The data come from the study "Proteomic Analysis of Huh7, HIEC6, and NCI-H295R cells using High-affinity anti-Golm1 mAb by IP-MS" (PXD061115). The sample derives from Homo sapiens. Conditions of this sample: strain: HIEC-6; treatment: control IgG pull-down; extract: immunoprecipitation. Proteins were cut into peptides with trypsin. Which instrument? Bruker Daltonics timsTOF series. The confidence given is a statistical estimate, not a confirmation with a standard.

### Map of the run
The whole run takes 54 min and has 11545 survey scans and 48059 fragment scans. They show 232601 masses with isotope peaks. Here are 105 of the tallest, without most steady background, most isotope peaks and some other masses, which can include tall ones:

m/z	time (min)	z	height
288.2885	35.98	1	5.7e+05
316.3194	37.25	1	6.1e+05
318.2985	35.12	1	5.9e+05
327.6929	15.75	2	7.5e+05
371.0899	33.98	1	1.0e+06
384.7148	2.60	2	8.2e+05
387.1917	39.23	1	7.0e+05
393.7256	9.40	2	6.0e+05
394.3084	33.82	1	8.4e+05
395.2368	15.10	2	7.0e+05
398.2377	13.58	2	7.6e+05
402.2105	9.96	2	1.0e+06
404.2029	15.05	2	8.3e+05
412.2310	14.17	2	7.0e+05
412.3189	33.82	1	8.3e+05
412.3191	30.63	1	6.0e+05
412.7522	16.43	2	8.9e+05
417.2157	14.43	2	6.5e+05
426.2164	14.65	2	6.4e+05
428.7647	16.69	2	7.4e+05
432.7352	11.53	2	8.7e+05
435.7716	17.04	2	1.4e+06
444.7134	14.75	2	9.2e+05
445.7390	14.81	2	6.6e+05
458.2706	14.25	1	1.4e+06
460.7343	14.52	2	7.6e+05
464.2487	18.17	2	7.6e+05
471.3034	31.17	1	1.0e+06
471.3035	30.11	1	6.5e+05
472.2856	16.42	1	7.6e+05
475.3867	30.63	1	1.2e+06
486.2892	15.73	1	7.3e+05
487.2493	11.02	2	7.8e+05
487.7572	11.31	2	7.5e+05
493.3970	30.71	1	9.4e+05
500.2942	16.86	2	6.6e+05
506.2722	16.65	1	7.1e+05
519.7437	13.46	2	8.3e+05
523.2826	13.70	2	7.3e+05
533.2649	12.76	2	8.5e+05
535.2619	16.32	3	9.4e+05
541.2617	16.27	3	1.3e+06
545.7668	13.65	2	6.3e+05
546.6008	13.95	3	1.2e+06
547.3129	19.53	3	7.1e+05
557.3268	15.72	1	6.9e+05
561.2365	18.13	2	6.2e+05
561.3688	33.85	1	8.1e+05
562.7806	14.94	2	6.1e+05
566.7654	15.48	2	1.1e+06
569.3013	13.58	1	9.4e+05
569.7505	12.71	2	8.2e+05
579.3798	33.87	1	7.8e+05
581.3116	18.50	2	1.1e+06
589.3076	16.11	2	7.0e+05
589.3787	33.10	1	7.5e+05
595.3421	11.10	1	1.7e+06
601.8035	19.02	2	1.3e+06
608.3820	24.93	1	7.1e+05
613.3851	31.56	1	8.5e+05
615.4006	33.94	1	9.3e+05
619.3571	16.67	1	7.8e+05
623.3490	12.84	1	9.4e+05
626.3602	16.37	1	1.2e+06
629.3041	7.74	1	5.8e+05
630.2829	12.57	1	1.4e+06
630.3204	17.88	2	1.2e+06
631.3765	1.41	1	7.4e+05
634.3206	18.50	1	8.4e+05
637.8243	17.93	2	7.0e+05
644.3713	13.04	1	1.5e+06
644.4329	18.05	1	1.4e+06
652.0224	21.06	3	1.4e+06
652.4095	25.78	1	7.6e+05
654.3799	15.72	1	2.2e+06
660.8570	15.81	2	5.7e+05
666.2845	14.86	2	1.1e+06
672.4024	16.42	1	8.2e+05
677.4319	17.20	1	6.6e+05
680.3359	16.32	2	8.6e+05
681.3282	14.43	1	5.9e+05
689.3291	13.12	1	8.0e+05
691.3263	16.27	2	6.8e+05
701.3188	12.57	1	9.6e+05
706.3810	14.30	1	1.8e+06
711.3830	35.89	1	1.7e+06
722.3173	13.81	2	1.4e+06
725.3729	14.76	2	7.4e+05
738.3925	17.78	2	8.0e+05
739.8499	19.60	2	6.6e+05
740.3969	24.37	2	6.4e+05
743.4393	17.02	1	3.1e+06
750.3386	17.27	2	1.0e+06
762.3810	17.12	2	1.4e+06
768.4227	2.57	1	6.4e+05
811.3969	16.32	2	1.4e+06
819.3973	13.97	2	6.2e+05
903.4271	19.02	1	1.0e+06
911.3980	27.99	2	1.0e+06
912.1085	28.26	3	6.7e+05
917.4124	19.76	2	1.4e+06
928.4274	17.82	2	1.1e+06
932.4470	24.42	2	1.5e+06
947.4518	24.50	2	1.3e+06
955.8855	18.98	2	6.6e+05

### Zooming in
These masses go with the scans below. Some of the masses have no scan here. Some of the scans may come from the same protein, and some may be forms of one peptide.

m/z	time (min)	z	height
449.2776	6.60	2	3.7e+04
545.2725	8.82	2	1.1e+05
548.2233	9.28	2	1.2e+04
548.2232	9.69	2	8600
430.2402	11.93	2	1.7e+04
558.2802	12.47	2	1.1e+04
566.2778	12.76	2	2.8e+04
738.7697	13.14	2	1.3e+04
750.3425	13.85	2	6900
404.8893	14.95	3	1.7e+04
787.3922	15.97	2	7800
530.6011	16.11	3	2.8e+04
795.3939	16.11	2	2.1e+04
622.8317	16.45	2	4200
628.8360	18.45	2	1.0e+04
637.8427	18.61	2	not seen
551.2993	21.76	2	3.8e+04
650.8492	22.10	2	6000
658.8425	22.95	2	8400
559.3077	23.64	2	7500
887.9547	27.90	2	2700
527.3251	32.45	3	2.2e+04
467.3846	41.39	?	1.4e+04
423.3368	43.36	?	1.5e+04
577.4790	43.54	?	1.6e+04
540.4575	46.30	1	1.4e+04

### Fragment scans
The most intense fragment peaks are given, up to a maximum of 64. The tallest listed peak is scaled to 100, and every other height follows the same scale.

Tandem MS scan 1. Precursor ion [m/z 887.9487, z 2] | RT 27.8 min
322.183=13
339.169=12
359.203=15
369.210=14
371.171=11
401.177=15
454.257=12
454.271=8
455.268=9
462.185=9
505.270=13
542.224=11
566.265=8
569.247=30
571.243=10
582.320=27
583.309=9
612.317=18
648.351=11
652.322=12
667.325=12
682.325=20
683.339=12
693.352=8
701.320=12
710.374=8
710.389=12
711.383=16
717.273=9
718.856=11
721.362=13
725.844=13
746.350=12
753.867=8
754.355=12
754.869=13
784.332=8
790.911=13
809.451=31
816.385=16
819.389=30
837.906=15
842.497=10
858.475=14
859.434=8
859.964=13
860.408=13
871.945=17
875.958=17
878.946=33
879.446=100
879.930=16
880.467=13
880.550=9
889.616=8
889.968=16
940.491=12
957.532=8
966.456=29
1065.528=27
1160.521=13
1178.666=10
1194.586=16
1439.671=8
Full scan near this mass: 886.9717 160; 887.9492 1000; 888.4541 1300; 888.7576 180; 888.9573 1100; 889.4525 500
Top candidate: (+42.01)-LLANQQVFHISC(+57.02)FR
Confidence: probable
Source protein: LIM domain and actin-binding protein 1 (LIMA1, Q9UHB6)
Peak assignments: y2 322.183; y4 569.247; y5 682.325; y6 819.389; y7 966.456; y8 1065.528; y12++ 753.867; b4 454.271; b5 582.320; b6 710.389; b7 809.451; y10-H2O++ 652.322; b6-NH3 693.352; b12-NH3++ 718.856; precursor-H2O++ 878.946; precursor-NH3++ 879.446

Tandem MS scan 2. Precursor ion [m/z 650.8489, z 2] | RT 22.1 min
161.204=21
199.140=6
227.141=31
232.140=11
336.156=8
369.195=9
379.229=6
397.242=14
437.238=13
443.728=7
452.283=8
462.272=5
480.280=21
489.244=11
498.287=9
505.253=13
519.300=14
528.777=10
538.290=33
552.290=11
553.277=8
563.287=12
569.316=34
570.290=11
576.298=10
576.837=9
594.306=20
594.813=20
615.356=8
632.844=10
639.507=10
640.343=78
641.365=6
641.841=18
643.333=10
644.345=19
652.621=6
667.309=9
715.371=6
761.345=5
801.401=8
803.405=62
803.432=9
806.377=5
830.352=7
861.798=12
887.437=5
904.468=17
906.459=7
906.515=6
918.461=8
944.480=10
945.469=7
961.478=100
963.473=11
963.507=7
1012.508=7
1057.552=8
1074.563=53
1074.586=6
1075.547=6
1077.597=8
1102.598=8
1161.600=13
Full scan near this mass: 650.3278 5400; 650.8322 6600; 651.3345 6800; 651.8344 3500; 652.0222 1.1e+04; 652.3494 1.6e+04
Top candidate: (+26.02)-LSLGTYASLHGR
Confidence: probable
Source protein: LIM domain and actin-binding protein 1 (LIMA1, Q9UHB6)
Peak assignments: y2 232.140; y3 369.195; y5 569.316; y6 640.343; y7 803.405; y8 904.468; y9 961.478; y10 1074.563; y11 1161.600; b2 227.141; b4 397.242; b5 498.287; y5-NH3 552.290; y8-NH3 887.437; y8-H2O++ 443.728; y10-NH3 1057.552; y10-H2O++ 528.777; b4-H2O 379.229; b5-H2O 480.280; b6-H2O 643.333; b8-H2O 801.401; a2 199.140; precursor-H2O++ 641.841; int(TYA) 336.156

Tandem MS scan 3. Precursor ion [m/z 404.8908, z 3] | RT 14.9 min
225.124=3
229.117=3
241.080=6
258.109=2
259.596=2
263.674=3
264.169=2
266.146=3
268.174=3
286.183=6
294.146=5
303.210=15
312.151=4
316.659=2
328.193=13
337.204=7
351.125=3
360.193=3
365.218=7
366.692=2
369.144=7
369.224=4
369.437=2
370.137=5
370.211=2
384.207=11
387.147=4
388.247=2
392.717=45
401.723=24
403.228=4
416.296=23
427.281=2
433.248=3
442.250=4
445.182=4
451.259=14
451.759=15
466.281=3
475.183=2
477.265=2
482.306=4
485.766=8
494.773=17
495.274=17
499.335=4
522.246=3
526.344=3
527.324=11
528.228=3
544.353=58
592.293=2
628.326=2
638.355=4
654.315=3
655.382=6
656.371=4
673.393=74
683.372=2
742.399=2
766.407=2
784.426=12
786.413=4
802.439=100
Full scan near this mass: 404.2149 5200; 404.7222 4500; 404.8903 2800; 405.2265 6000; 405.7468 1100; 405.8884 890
Top candidate: ELS(-18.01)VEEQIKR
Confidence: uncertain
Close rivals: E(-18.01)LSVEEQIKR, outside chance
Positional isomers that this scan does not fully resolve.
Source protein: LIM domain and actin-binding protein 1 (LIMA1, Q9UHB6)
Peak assignments (best match): y2 303.210; y3 416.296; y4 544.353; y5 673.393; y5++ 337.204; y6 802.439; y6++ 401.723; y7++ 451.259; y8++ 485.766; b3 312.151; y2-NH3 286.183; y4-H2O 526.344; y4-NH3 527.324; y4-NH3++ 264.169; y5-H2O 655.382; y5-NH3 656.371; y5-H2O++ 328.193; y6-H2O 784.426; y6-H2O++ 392.717; y7-H2O++ 442.250; b2-H2O 225.124; b3-H2O 294.146; b5-H2O 522.246; int(VE) 229.117; int(EQ) 258.109; int(EEQ) 387.147; y7++ iso1 451.759

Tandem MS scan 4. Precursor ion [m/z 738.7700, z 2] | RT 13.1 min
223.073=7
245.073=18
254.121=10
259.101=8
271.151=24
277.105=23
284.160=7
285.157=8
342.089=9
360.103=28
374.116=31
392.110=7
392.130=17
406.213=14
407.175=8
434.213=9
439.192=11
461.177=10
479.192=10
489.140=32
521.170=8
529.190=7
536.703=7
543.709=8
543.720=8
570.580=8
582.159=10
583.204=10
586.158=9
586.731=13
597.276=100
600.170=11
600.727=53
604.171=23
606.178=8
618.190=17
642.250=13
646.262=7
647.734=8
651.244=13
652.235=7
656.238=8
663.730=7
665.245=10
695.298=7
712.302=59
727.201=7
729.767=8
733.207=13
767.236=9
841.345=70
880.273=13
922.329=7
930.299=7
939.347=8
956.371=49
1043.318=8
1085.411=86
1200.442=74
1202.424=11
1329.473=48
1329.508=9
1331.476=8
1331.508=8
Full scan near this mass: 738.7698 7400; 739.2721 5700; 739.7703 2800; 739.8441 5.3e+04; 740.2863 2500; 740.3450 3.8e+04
Top candidate: NRYYDEDEDEE
Confidence: secure
Source protein: LIM domain and actin-binding protein 1 (LIMA1, Q9UHB6)
Peak assignments: y2 277.105; y3 392.130; y4 521.170; y7 880.273; y8 1043.318; b2 271.151; b3 434.213; b4 597.276; b5 712.302; b6 841.345; b7 956.371; b8 1085.411; b9 1200.442; b9++ 600.727; b10 1329.473; b10++ 665.245; y3-H2O 374.116; y5-H2O 618.190; b2-NH3 254.121; b7-NH3 939.347; b10-H2O++ 656.238; precursor-H2O++ 729.767; int(DED) 360.103

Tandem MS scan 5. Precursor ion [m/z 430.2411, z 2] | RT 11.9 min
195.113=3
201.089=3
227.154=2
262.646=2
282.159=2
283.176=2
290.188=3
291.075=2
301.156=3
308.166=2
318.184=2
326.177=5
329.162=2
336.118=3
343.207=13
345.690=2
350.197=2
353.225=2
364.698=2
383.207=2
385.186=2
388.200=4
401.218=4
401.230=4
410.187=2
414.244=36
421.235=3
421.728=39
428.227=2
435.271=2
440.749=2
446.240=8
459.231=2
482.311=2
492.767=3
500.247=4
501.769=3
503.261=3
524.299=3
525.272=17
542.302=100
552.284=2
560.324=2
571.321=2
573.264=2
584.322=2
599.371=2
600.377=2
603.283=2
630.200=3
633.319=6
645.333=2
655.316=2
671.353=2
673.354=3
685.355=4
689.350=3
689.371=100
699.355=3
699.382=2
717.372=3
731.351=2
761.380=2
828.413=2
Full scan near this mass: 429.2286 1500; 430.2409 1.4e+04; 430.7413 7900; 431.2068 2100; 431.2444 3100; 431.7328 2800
Top candidate: K(+42.01)FQAPAR
Confidence: uncertain
Close rivals: (+42.01)-KFQAPAR, outside chance
Positional isomers that this scan does not fully resolve.
Source protein: LIM domain and actin-binding protein 1 (LIMA1, Q9UHB6)
Peak assignments (best match): y3 343.207; y4 414.244; y5 542.302; y6 689.371; b2 318.184; b3 446.240; y3-NH3 326.177; y5-NH3 525.272; b2-NH3 301.156; b3-H2O 428.227; b4-NH3 500.247; a2 290.188; precursor-H2O++ 421.235; precursor-NH3++ 421.728

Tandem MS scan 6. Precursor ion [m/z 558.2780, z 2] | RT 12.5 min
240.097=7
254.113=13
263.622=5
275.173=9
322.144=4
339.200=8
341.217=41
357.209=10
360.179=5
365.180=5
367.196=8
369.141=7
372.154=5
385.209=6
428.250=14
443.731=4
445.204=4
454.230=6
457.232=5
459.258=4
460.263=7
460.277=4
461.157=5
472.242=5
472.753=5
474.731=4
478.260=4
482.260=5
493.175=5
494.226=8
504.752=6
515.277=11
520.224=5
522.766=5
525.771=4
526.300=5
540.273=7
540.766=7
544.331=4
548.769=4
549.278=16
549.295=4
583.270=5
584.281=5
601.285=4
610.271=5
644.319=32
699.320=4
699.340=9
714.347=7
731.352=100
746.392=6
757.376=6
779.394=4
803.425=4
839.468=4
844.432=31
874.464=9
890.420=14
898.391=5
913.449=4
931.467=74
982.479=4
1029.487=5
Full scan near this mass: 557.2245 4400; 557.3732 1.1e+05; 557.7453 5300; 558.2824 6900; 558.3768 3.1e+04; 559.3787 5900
Top candidate: (+26.02)-ASSLSESSPPK
Confidence: favoured
Source protein: LIM domain and actin-binding protein 1 (LIMA1, Q9UHB6), if the peptide is right
Peak assignments: y3 341.217; y4 428.250; y5 515.277; y6 644.319; y7 731.352; y8 844.432; y9 931.467; b4 385.209; b5 472.242; b6 601.285; y9-H2O 913.449; y9-H2O++ 457.232; b3-H2O 254.113; b4-H2O 367.196; b5-H2O 454.230; b6-H2O 583.270; a4 357.209; precursor-H2O++ 549.278

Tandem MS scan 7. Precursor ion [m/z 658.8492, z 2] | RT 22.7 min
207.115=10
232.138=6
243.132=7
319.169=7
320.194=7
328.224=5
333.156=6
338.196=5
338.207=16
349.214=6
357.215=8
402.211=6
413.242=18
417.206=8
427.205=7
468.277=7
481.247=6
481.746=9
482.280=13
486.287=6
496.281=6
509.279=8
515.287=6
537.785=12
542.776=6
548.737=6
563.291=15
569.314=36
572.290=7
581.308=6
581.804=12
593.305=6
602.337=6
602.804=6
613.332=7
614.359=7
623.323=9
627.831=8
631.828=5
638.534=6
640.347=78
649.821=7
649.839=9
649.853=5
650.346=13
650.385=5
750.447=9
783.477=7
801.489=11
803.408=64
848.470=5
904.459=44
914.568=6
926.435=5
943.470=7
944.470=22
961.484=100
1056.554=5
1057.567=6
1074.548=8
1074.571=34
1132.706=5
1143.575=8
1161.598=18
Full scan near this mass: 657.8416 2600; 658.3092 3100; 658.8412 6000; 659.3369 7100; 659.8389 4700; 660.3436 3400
Against scan 2, the neutral mass is about 16.00 Da heavier. Shared peaks include that scan's y2, y5, y6, y7, y8, y9, y10 and y11. Shifted by that mass: scan 2's b4 to 413.242.
Top candidate: (+42.01)-LSLGTYASLHGR
Confidence: probable
Source protein: LIM domain and actin-binding protein 1 (LIMA1, Q9UHB6)
Peak assignments: y2 232.138; y4 482.280; y5 569.314; y6 640.347; y7 803.408; y7++ 402.211; y8 904.459; y9 961.484; y9++ 481.247; y10 1074.571; y10++ 537.785; y11 1161.598; y11++ 581.308; b2 243.132; b4 413.242; y6-NH3 623.323; y9-H2O 943.470; y9-NH3 944.470; y10-H2O 1056.554; y11-H2O 1143.575; y11-H2O++ 572.290; b3-H2O 338.207; b5-H2O 496.281; a3 328.224; precursor-H2O++ 649.853; precursor-NH3++ 650.346

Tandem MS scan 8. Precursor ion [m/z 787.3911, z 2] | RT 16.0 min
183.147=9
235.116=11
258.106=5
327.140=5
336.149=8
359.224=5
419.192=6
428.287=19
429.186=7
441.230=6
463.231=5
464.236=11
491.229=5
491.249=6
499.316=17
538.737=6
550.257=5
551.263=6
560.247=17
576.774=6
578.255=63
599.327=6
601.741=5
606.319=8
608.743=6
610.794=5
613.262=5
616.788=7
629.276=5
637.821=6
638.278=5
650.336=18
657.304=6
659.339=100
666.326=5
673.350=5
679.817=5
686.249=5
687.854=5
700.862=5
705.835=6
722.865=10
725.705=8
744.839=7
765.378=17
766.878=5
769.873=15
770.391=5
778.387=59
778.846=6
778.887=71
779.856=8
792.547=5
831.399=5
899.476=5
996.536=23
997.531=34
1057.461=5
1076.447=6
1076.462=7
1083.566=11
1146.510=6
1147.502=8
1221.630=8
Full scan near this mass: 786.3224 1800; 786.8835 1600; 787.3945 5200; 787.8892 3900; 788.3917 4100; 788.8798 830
Top candidate: (+26.02)-ETPHSPGVEDAPIAK
Confidence: uncertain
Source protein: LIM domain and actin-binding protein 1 (LIMA1, Q9UHB6), if the peptide is right
Peak assignments: y4 428.287; y5 499.316; y9 899.476; y10 996.536; y11 1083.566; y13++ 659.339; b4 491.229; b5 578.255; b8 831.399; b11 1146.510; y13-H2O++ 650.336; y14-H2O++ 700.862; b3-H2O 336.149; b5-H2O 560.247; b6-H2O 657.304; b10-H2O 1057.461; a4 463.231; precursor-H2O++ 778.387; precursor-NH3++ 778.887

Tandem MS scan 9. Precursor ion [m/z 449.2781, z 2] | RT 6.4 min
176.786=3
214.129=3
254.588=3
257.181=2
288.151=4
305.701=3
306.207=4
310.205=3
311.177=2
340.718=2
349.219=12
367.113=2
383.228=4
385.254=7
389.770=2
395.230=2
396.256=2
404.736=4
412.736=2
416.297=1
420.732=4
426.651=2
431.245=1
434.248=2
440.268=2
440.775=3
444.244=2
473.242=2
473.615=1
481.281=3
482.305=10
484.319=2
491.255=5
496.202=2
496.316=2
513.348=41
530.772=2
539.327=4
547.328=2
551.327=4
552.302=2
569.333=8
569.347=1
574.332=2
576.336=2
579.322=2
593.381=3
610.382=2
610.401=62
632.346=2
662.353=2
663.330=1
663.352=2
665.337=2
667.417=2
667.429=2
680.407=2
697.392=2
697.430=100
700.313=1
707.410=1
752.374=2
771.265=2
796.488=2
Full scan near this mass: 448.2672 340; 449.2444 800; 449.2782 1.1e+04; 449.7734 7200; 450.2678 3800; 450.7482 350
Top candidate: TVSPPIRK
Confidence: secure
Source protein: LIM domain and actin-binding protein 1 (LIMA1, Q9UHB6)
Peak assignments: y3 416.297; y4 513.348; y4++ 257.181; y5 610.401; y5++ 305.701; y6 697.430; y6++ 349.219; y7 796.488; b3 288.151; y4-NH3 496.316; y5-NH3 593.381; y6-NH3 680.407; precursor-H2O++ 440.268; precursor-NH3++ 440.775

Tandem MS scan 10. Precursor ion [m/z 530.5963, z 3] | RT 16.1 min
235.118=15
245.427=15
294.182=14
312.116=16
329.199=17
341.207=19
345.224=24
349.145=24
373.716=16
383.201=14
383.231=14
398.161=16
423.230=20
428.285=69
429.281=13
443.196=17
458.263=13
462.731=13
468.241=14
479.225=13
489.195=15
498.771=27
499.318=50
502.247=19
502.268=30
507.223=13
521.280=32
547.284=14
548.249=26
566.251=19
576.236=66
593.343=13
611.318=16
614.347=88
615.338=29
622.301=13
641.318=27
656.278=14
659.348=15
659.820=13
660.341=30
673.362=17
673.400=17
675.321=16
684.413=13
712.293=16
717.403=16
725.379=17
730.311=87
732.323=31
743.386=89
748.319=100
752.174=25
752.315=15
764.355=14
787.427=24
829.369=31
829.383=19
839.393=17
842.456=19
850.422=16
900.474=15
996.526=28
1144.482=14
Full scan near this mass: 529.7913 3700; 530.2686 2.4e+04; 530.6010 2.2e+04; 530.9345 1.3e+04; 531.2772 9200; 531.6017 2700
Top candidate: (+42.01)-ETPHSPGVEDAPIAK
Confidence: favoured
Source protein: LIM domain and actin-binding protein 1 (LIMA1, Q9UHB6), if the peptide is right
Peak assignments: y4 428.285; y5 499.318; y6 614.347; y7 743.386; y8 842.456; y10 996.526; y10++ 498.771; y13++ 659.348; b4 507.223; b7 748.319; y7-H2O 725.379; b5-H2O 576.236; b7-H2O 730.311; b8-H2O 829.383; b11-H2O 1144.482; a4 479.225; int(PH) 235.118

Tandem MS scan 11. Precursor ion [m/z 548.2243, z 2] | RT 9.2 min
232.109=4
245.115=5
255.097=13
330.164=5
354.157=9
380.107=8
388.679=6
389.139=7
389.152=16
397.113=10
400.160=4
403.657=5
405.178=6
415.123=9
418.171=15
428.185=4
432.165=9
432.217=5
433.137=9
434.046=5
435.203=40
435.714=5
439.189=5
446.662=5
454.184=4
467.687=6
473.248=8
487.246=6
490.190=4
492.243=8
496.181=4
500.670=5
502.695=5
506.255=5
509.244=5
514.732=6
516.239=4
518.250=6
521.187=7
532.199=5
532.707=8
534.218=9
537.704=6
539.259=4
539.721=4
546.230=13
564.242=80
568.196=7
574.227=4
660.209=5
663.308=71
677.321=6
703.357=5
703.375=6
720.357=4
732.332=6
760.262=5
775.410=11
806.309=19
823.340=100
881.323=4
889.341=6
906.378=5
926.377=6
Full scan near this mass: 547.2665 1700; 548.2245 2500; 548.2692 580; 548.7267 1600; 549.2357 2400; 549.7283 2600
Top candidate: (+42.01)-ETC(+57.02)VEC(+57.02)QK
Confidence: probable
Source protein: LIM domain and actin-binding protein 1 (LIMA1, Q9UHB6)
Peak assignments: y3 435.203; y4 564.242; y5 663.308; y6 823.340; b3 433.137; b4 532.199; y3-NH3 418.171; y4-H2O 546.230; y6-NH3 806.309; y6-NH3++ 403.657; y7-H2O 906.378; y7-NH3++ 454.184; b2-H2O 255.097; b3-H2O 415.123; a2 245.115

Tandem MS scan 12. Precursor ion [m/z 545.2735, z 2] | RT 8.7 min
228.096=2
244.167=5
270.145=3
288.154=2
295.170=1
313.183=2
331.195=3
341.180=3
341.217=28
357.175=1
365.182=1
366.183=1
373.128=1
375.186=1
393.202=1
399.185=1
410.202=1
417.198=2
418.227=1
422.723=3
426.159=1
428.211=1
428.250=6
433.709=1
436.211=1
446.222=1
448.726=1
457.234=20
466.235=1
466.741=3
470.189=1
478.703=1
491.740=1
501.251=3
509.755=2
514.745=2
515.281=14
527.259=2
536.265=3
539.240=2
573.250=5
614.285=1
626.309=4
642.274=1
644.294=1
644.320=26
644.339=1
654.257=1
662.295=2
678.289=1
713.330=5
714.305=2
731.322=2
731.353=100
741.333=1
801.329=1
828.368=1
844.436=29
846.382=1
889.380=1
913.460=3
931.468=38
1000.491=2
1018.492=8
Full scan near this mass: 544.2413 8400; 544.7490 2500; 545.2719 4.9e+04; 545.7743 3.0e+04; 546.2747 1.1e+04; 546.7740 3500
Top candidate: ASSLSESSPPK
Confidence: secure
Source protein: LIM domain and actin-binding protein 1 (LIMA1, Q9UHB6)
Peak assignments: y2 244.167; y3 341.217; y4 428.250; y5 515.281; y6 644.320; y7 731.353; y7++ 366.183; y8 844.436; y8++ 422.723; y9 931.468; y9++ 466.235; y10 1018.492; y10++ 509.755; b5 446.222; b7 662.295; b9 846.382; y6-H2O 626.309; y7-H2O++ 357.175; y9-H2O 913.460; y9-H2O++ 457.234; y10-H2O 1000.491; b3-H2O 228.096; b4-H2O 341.180; b5-H2O 428.211; b7-H2O 644.294; b8-H2O 731.322; b9-H2O 828.368; a5 418.227; precursor-H2O++ 536.265; int(SSL-H2O) 270.145; int(SSL) 288.154; int(SSLS) 375.186; int(SLSE) 417.198

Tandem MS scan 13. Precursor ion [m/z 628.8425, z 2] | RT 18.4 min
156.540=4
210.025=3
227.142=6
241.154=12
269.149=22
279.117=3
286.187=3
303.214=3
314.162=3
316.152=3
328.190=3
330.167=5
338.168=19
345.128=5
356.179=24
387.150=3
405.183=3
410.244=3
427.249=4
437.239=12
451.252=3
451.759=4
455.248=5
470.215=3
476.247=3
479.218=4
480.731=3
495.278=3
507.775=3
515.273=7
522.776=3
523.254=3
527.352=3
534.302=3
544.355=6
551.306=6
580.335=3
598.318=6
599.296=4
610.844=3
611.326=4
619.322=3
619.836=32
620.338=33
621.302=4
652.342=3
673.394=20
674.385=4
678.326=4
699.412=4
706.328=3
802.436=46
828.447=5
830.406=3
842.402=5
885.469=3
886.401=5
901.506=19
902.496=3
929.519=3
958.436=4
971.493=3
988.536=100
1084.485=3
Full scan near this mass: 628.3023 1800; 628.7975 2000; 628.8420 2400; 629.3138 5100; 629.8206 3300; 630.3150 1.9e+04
Top candidate: (+26.02)-ELSVEEQIKR
Confidence: probable
Source protein: LIM domain and actin-binding protein 1 (LIMA1, Q9UHB6)
Peak assignments: y2 303.214; y4 544.355; y5 673.394; y6 802.436; y7 901.506; y7++ 451.252; y8 988.536; b2 269.149; b3 356.179; b4 455.248; y2-NH3 286.187; b3-H2O 338.168; b4-H2O 437.239; a2 241.154; a4 427.249; precursor-H2O++ 619.836; int(EEQ) 387.150; precursor-H2O++ iso1 620.338

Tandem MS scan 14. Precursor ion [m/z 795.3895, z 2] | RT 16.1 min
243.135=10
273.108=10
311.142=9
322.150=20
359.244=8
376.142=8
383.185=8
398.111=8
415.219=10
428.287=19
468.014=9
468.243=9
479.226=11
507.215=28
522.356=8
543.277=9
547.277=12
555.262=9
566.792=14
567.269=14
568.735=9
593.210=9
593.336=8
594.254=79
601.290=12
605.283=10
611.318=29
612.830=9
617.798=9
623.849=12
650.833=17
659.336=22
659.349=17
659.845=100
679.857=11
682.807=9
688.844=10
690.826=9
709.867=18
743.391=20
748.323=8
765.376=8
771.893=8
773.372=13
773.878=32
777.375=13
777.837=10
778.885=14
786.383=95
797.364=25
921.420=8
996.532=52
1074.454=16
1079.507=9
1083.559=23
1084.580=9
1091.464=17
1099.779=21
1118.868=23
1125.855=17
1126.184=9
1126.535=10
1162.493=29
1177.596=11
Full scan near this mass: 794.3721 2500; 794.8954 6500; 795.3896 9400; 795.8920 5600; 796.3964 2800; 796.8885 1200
Top candidate: (+42.01)-ETPHSPGVEDAPIAK
Confidence: probable
Source protein: LIM domain and actin-binding protein 1 (LIMA1, Q9UHB6)
Peak assignments: y4 428.287; y7 743.391; y10 996.532; y11 1083.559; y13++ 659.349; y14++ 709.867; b2 273.108; b4 507.215; b5 594.254; b7 748.323; b10 1091.464; b11 1162.493; y13-NH3++ 650.833; a4 479.226; precursor-H2O++ 786.383; int(PHS) 322.150

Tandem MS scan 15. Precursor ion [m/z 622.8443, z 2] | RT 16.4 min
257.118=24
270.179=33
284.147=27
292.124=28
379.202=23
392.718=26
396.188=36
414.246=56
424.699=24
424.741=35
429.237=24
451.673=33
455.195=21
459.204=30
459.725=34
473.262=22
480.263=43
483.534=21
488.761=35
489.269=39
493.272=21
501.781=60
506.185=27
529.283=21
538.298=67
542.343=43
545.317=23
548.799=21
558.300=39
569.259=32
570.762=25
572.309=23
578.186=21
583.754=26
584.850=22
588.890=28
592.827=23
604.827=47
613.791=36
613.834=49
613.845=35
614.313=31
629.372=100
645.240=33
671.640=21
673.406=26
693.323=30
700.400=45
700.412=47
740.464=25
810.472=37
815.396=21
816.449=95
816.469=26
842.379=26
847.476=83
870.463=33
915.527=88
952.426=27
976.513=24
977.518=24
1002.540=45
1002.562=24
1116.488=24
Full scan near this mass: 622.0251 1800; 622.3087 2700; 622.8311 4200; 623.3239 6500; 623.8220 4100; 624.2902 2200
Top candidate: ELSVE(+14.02)EQIKR
Confidence: outside chance
Source protein: LIM domain and actin-binding protein 1 (LIMA1, Q9UHB6), if the peptide is right
Peak assignments: y5 673.406; y6 816.449; y7 915.527; y8 1002.562; y8++ 501.781; b4 429.237; y8-NH3++ 493.272; precursor-H2O++ 613.845

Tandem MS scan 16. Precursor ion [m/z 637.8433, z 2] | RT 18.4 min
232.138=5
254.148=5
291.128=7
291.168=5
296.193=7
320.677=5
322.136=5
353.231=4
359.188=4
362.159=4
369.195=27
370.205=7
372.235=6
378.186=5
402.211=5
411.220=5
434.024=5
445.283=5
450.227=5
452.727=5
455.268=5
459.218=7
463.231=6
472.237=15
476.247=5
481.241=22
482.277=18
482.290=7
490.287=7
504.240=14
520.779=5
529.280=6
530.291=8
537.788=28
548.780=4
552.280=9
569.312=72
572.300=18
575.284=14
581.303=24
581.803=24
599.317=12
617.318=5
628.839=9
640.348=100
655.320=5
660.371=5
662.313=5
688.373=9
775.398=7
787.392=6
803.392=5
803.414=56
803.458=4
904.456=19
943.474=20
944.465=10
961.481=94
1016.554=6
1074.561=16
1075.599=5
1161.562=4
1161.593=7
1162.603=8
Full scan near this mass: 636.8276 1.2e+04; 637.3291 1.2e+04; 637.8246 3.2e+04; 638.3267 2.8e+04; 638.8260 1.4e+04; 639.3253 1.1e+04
Relative to scan 2, the neutral mass is about 26.01 Da lighter. Recurring here: scan 2's y3, y5, y6, y7, y8, y9, y10 and y11.
Top candidate: LSLGTYASLHGR
Confidence: secure
Source protein: LIM domain and actin-binding protein 1 (LIMA1, Q9UHB6)
Peak assignments: y2 232.138; y3 369.195; y4 482.277; y5 569.312; y6 640.348; y6++ 320.677; y7 803.414; y7++ 402.211; y8 904.456; y8++ 452.727; y9 961.481; y9++ 481.241; y10 1074.561; y10++ 537.788; y11 1161.593; y11++ 581.303; y5-NH3 552.280; y9-H2O 943.474; y9-NH3 944.465; y9-H2O++ 472.237; y10-NH3++ 529.280; y11-H2O++ 572.300; b3-H2O 296.193; b6-H2O 617.318; b7-H2O 688.373; b8-H2O 775.398; precursor-H2O++ 628.839; int(GTY) 322.136; int(SLGT) 359.188; y11++ iso1 581.803; y11 iso1 1162.603

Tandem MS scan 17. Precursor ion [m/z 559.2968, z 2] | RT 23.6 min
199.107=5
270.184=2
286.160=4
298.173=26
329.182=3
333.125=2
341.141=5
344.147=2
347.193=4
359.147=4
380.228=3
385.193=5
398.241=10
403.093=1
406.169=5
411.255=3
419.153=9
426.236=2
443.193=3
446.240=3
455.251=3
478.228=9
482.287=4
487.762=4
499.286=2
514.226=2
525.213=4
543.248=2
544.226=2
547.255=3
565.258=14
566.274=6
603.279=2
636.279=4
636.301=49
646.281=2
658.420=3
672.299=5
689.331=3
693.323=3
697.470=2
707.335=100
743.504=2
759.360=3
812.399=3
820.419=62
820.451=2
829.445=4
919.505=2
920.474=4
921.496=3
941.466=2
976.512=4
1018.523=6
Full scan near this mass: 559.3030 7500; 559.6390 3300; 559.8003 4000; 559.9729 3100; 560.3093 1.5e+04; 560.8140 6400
Top candidate: (+42.01)-VGVLAASMEAK
Confidence: probable
Source protein: LIM domain and actin-binding protein 1 (LIMA1, Q9UHB6)
Peak assignments: y3 347.193; y4 478.228; y5 565.258; y6 636.301; y7 707.335; y8 820.419; y9 919.505; y10 976.512; b2 199.107; b3 298.173; b4 411.255; b5 482.287; y3-H2O 329.182; y5-H2O 547.255; y7-H2O 689.331; a3 270.184

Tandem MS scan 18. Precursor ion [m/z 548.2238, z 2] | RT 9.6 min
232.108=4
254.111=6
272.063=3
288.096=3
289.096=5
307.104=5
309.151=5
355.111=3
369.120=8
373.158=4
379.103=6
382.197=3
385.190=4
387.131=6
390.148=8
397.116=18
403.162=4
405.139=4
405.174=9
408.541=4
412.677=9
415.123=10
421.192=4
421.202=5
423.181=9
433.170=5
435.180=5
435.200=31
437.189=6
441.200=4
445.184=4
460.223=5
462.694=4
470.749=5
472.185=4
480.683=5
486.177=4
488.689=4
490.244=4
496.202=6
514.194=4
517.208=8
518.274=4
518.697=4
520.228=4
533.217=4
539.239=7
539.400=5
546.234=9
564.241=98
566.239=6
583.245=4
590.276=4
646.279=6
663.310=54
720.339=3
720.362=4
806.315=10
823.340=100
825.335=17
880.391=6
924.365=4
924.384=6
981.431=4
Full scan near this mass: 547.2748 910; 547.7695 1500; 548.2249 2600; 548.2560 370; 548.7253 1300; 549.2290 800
Same precursor as scan 11 and at about the same time. Shared peaks include scan 11's y3, y4, y5 and y6.
Top candidate: (+42.01)-ETC(+57.02)VEC(+57.02)QK
Confidence: favoured
Source protein: LIM domain and actin-binding protein 1 (LIMA1, Q9UHB6), if the peptide is right
Peak assignments: y3 435.200; y4 564.241; y5 663.310; y6 823.340; y7 924.384; y7++ 462.694; y4-H2O 546.234; y5-NH3 646.279; y6-NH3 806.315; b3-H2O 415.123; b4-H2O 514.194; a3 405.139; int(C(+57.02)Q) 289.096; int(VEC(+57.02)Q) 517.208

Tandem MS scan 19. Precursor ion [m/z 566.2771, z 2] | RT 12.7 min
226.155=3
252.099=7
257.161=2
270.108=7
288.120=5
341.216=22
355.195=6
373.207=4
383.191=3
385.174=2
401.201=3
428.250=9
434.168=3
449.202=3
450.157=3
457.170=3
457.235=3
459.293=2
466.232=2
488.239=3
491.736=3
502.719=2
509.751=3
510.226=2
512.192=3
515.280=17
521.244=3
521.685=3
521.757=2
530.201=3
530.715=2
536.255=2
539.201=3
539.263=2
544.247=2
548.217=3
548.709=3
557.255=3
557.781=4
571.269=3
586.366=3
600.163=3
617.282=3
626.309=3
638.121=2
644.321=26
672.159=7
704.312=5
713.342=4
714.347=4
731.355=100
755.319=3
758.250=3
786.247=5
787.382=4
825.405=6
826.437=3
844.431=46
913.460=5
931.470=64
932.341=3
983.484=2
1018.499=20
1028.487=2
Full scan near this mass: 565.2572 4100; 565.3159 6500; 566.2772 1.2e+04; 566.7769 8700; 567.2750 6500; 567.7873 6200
Compared with scan 12, the neutral mass is about 42.01 Da heavier. The peaks in common include that scan's y5, y6, y7, y8, y9, y9++, y10 and y10++. Shifted by that mass: that scan's b5 to 488.239, b7 to 704.312.
Top candidate: (+42.01)-ASSLSESSPPK
Confidence: probable
Source protein: LIM domain and actin-binding protein 1 (LIMA1, Q9UHB6)
Peak assignments: y3 341.216; y4 428.250; y5 515.280; y6 644.321; y7 731.355; y8 844.431; y9 931.470; y9++ 466.232; y10 1018.499; y10++ 509.751; b3 288.120; b4 401.201; b5 488.239; b6 617.282; b7 704.312; y2-H2O 226.155; y6-H2O 626.309; y7-H2O 713.342; y8-H2O 826.437; y9-H2O 913.460; y9-H2O++ 457.235; b3-H2O 270.108; b4-H2O 383.191; a4 373.207

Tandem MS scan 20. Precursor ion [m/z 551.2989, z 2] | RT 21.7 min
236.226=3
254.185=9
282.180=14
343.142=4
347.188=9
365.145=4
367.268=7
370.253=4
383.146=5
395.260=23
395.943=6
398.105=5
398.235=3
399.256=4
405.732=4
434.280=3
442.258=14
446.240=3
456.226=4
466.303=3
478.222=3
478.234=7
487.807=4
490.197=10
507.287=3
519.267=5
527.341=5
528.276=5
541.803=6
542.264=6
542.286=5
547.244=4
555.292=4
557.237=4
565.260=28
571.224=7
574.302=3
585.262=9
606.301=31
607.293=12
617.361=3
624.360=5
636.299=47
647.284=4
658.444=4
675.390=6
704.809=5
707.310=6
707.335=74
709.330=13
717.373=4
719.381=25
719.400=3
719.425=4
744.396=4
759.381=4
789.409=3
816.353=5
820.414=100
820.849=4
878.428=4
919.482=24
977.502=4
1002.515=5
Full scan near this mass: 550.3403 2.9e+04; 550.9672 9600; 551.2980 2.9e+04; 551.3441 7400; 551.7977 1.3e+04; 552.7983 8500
Compared with scan 17, this peptide measures about 16.00 Da lighter. Shared peaks include that scan's y3, y4, y5, y6, y7 and y8. Moved by the same mass: that scan's b3 to 282.180, b4 to 395.260, b5 to 466.303.
Top candidate: (+26.02)-VGVLAASMEAK
Confidence: favoured
Source protein: LIM domain and actin-binding protein 1 (LIMA1, Q9UHB6), if the peptide is right
Peak assignments: y3 347.188; y4 478.234; y5 565.260; y6 636.299; y7 707.335; y8 820.414; y9 919.482; b3 282.180; b4 395.260; b5 466.303; b7 624.360; y5-H2O 547.244; a3 254.185; a4 367.268; precursor-H2O++ 542.286

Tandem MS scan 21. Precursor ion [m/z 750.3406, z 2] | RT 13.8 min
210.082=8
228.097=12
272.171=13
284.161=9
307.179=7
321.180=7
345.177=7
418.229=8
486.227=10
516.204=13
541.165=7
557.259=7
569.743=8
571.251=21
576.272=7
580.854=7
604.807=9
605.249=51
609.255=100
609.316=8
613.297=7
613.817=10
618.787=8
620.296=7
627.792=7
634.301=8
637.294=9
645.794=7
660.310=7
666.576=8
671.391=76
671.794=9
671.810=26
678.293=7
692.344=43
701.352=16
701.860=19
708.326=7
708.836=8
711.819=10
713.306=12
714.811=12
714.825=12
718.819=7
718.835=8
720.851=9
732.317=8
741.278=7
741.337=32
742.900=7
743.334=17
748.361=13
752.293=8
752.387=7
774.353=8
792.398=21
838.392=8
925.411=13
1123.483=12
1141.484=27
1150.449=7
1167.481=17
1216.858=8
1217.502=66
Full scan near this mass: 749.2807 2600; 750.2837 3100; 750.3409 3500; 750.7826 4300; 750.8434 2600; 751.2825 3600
Compared with scan 12, this peptide measures about 410.13 Da heavier. Moved by the same mass, divided by the ion's charge: that scan's y4 to 838.392 (y7 here), y5 to 925.411 (y8 here), y7 to 1141.484 (y10 here), y7++ to 571.251 (y10++ here), y8++ to 627.792 (y11++ here).
Top candidate: ASSLSESS(+79.97)PPKAMK
Confidence: probable
Source protein: LIM domain and actin-binding protein 1 (LIMA1, Q9UHB6)
Peak assignments: y6 671.391; y7 838.392; y8 925.411; y10 1141.484; y10++ 571.251; y11++ 627.792; y13++ 714.825; y10-H2O 1123.483; y11-H2O++ 618.787; b3-H2O 228.097; b6-H2O 557.259; precursor-H3PO4++ 701.352; precursor-H2O++ 741.337; precursor-H3PO4++ iso1 701.860

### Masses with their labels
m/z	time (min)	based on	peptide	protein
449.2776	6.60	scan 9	TVSPPIRK	LIMA1
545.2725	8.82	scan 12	ASSLSESSPPK	LIMA1
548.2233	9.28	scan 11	(+42.01)-ETC(+57.02)VEC(+57.02)QK	LIMA1
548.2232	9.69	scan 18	(+42.01)-ETC(+57.02)VEC(+57.02)QK (uncertain)	LIMA1, if the peptide is right
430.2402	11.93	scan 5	K(+42.01)FQAPAR (site uncertain)	LIMA1
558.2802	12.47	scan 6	(+26.02)-ASSLSESSPPK (uncertain)	LIMA1, if the peptide is right
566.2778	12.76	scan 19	(+42.01)-ASSLSESSPPK	LIMA1
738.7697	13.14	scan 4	NRYYDEDEDEE	LIMA1
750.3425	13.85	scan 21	ASSLSESS(+79.97)PPKAMK	LIMA1
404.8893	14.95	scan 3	ELS(-18.01)VEEQIKR (site uncertain)	LIMA1
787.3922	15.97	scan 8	(+26.02)-ETPHSPGVEDAPIAK (uncertain)	LIMA1, if the peptide is right
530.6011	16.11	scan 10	(+42.01)-ETPHSPGVEDAPIAK (uncertain)	LIMA1, if the peptide is right
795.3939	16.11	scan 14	(+42.01)-ETPHSPGVEDAPIAK	LIMA1
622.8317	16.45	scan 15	ELSVE(+14.02)EQIKR (only a guess)	LIMA1, if the peptide is right
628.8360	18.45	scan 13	(+26.02)-ELSVEEQIKR	LIMA1
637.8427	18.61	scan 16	LSLGTYASLHGR	LIMA1
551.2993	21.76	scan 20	(+26.02)-VGVLAASMEAK (uncertain)	LIMA1, if the peptide is right
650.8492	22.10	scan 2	(+26.02)-LSLGTYASLHGR	LIMA1
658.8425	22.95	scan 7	(+42.01)-LSLGTYASLHGR	LIMA1
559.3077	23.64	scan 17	(+42.01)-VGVLAASMEAK	LIMA1
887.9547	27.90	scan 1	(+42.01)-LLANQQVFHISC(+57.02)FR	LIMA1
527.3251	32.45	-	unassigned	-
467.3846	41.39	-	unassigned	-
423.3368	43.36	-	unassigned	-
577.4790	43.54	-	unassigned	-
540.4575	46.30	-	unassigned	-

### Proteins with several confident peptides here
- Scans 1, 2, 3, 4, 5, 7, 9, 11, 12, 13, 14, 16, 17, 19 and 21: 11 peptides of LIM domain and actin-binding protein 1 (LIMA1, Q9UHB6). These scans cover residues 367-395, 403-416, 424-435, 486-511, 607-614 and 739-759 of its 759 residues. Scans 6, 8, 10, 15, 18 and 20 may belong here too.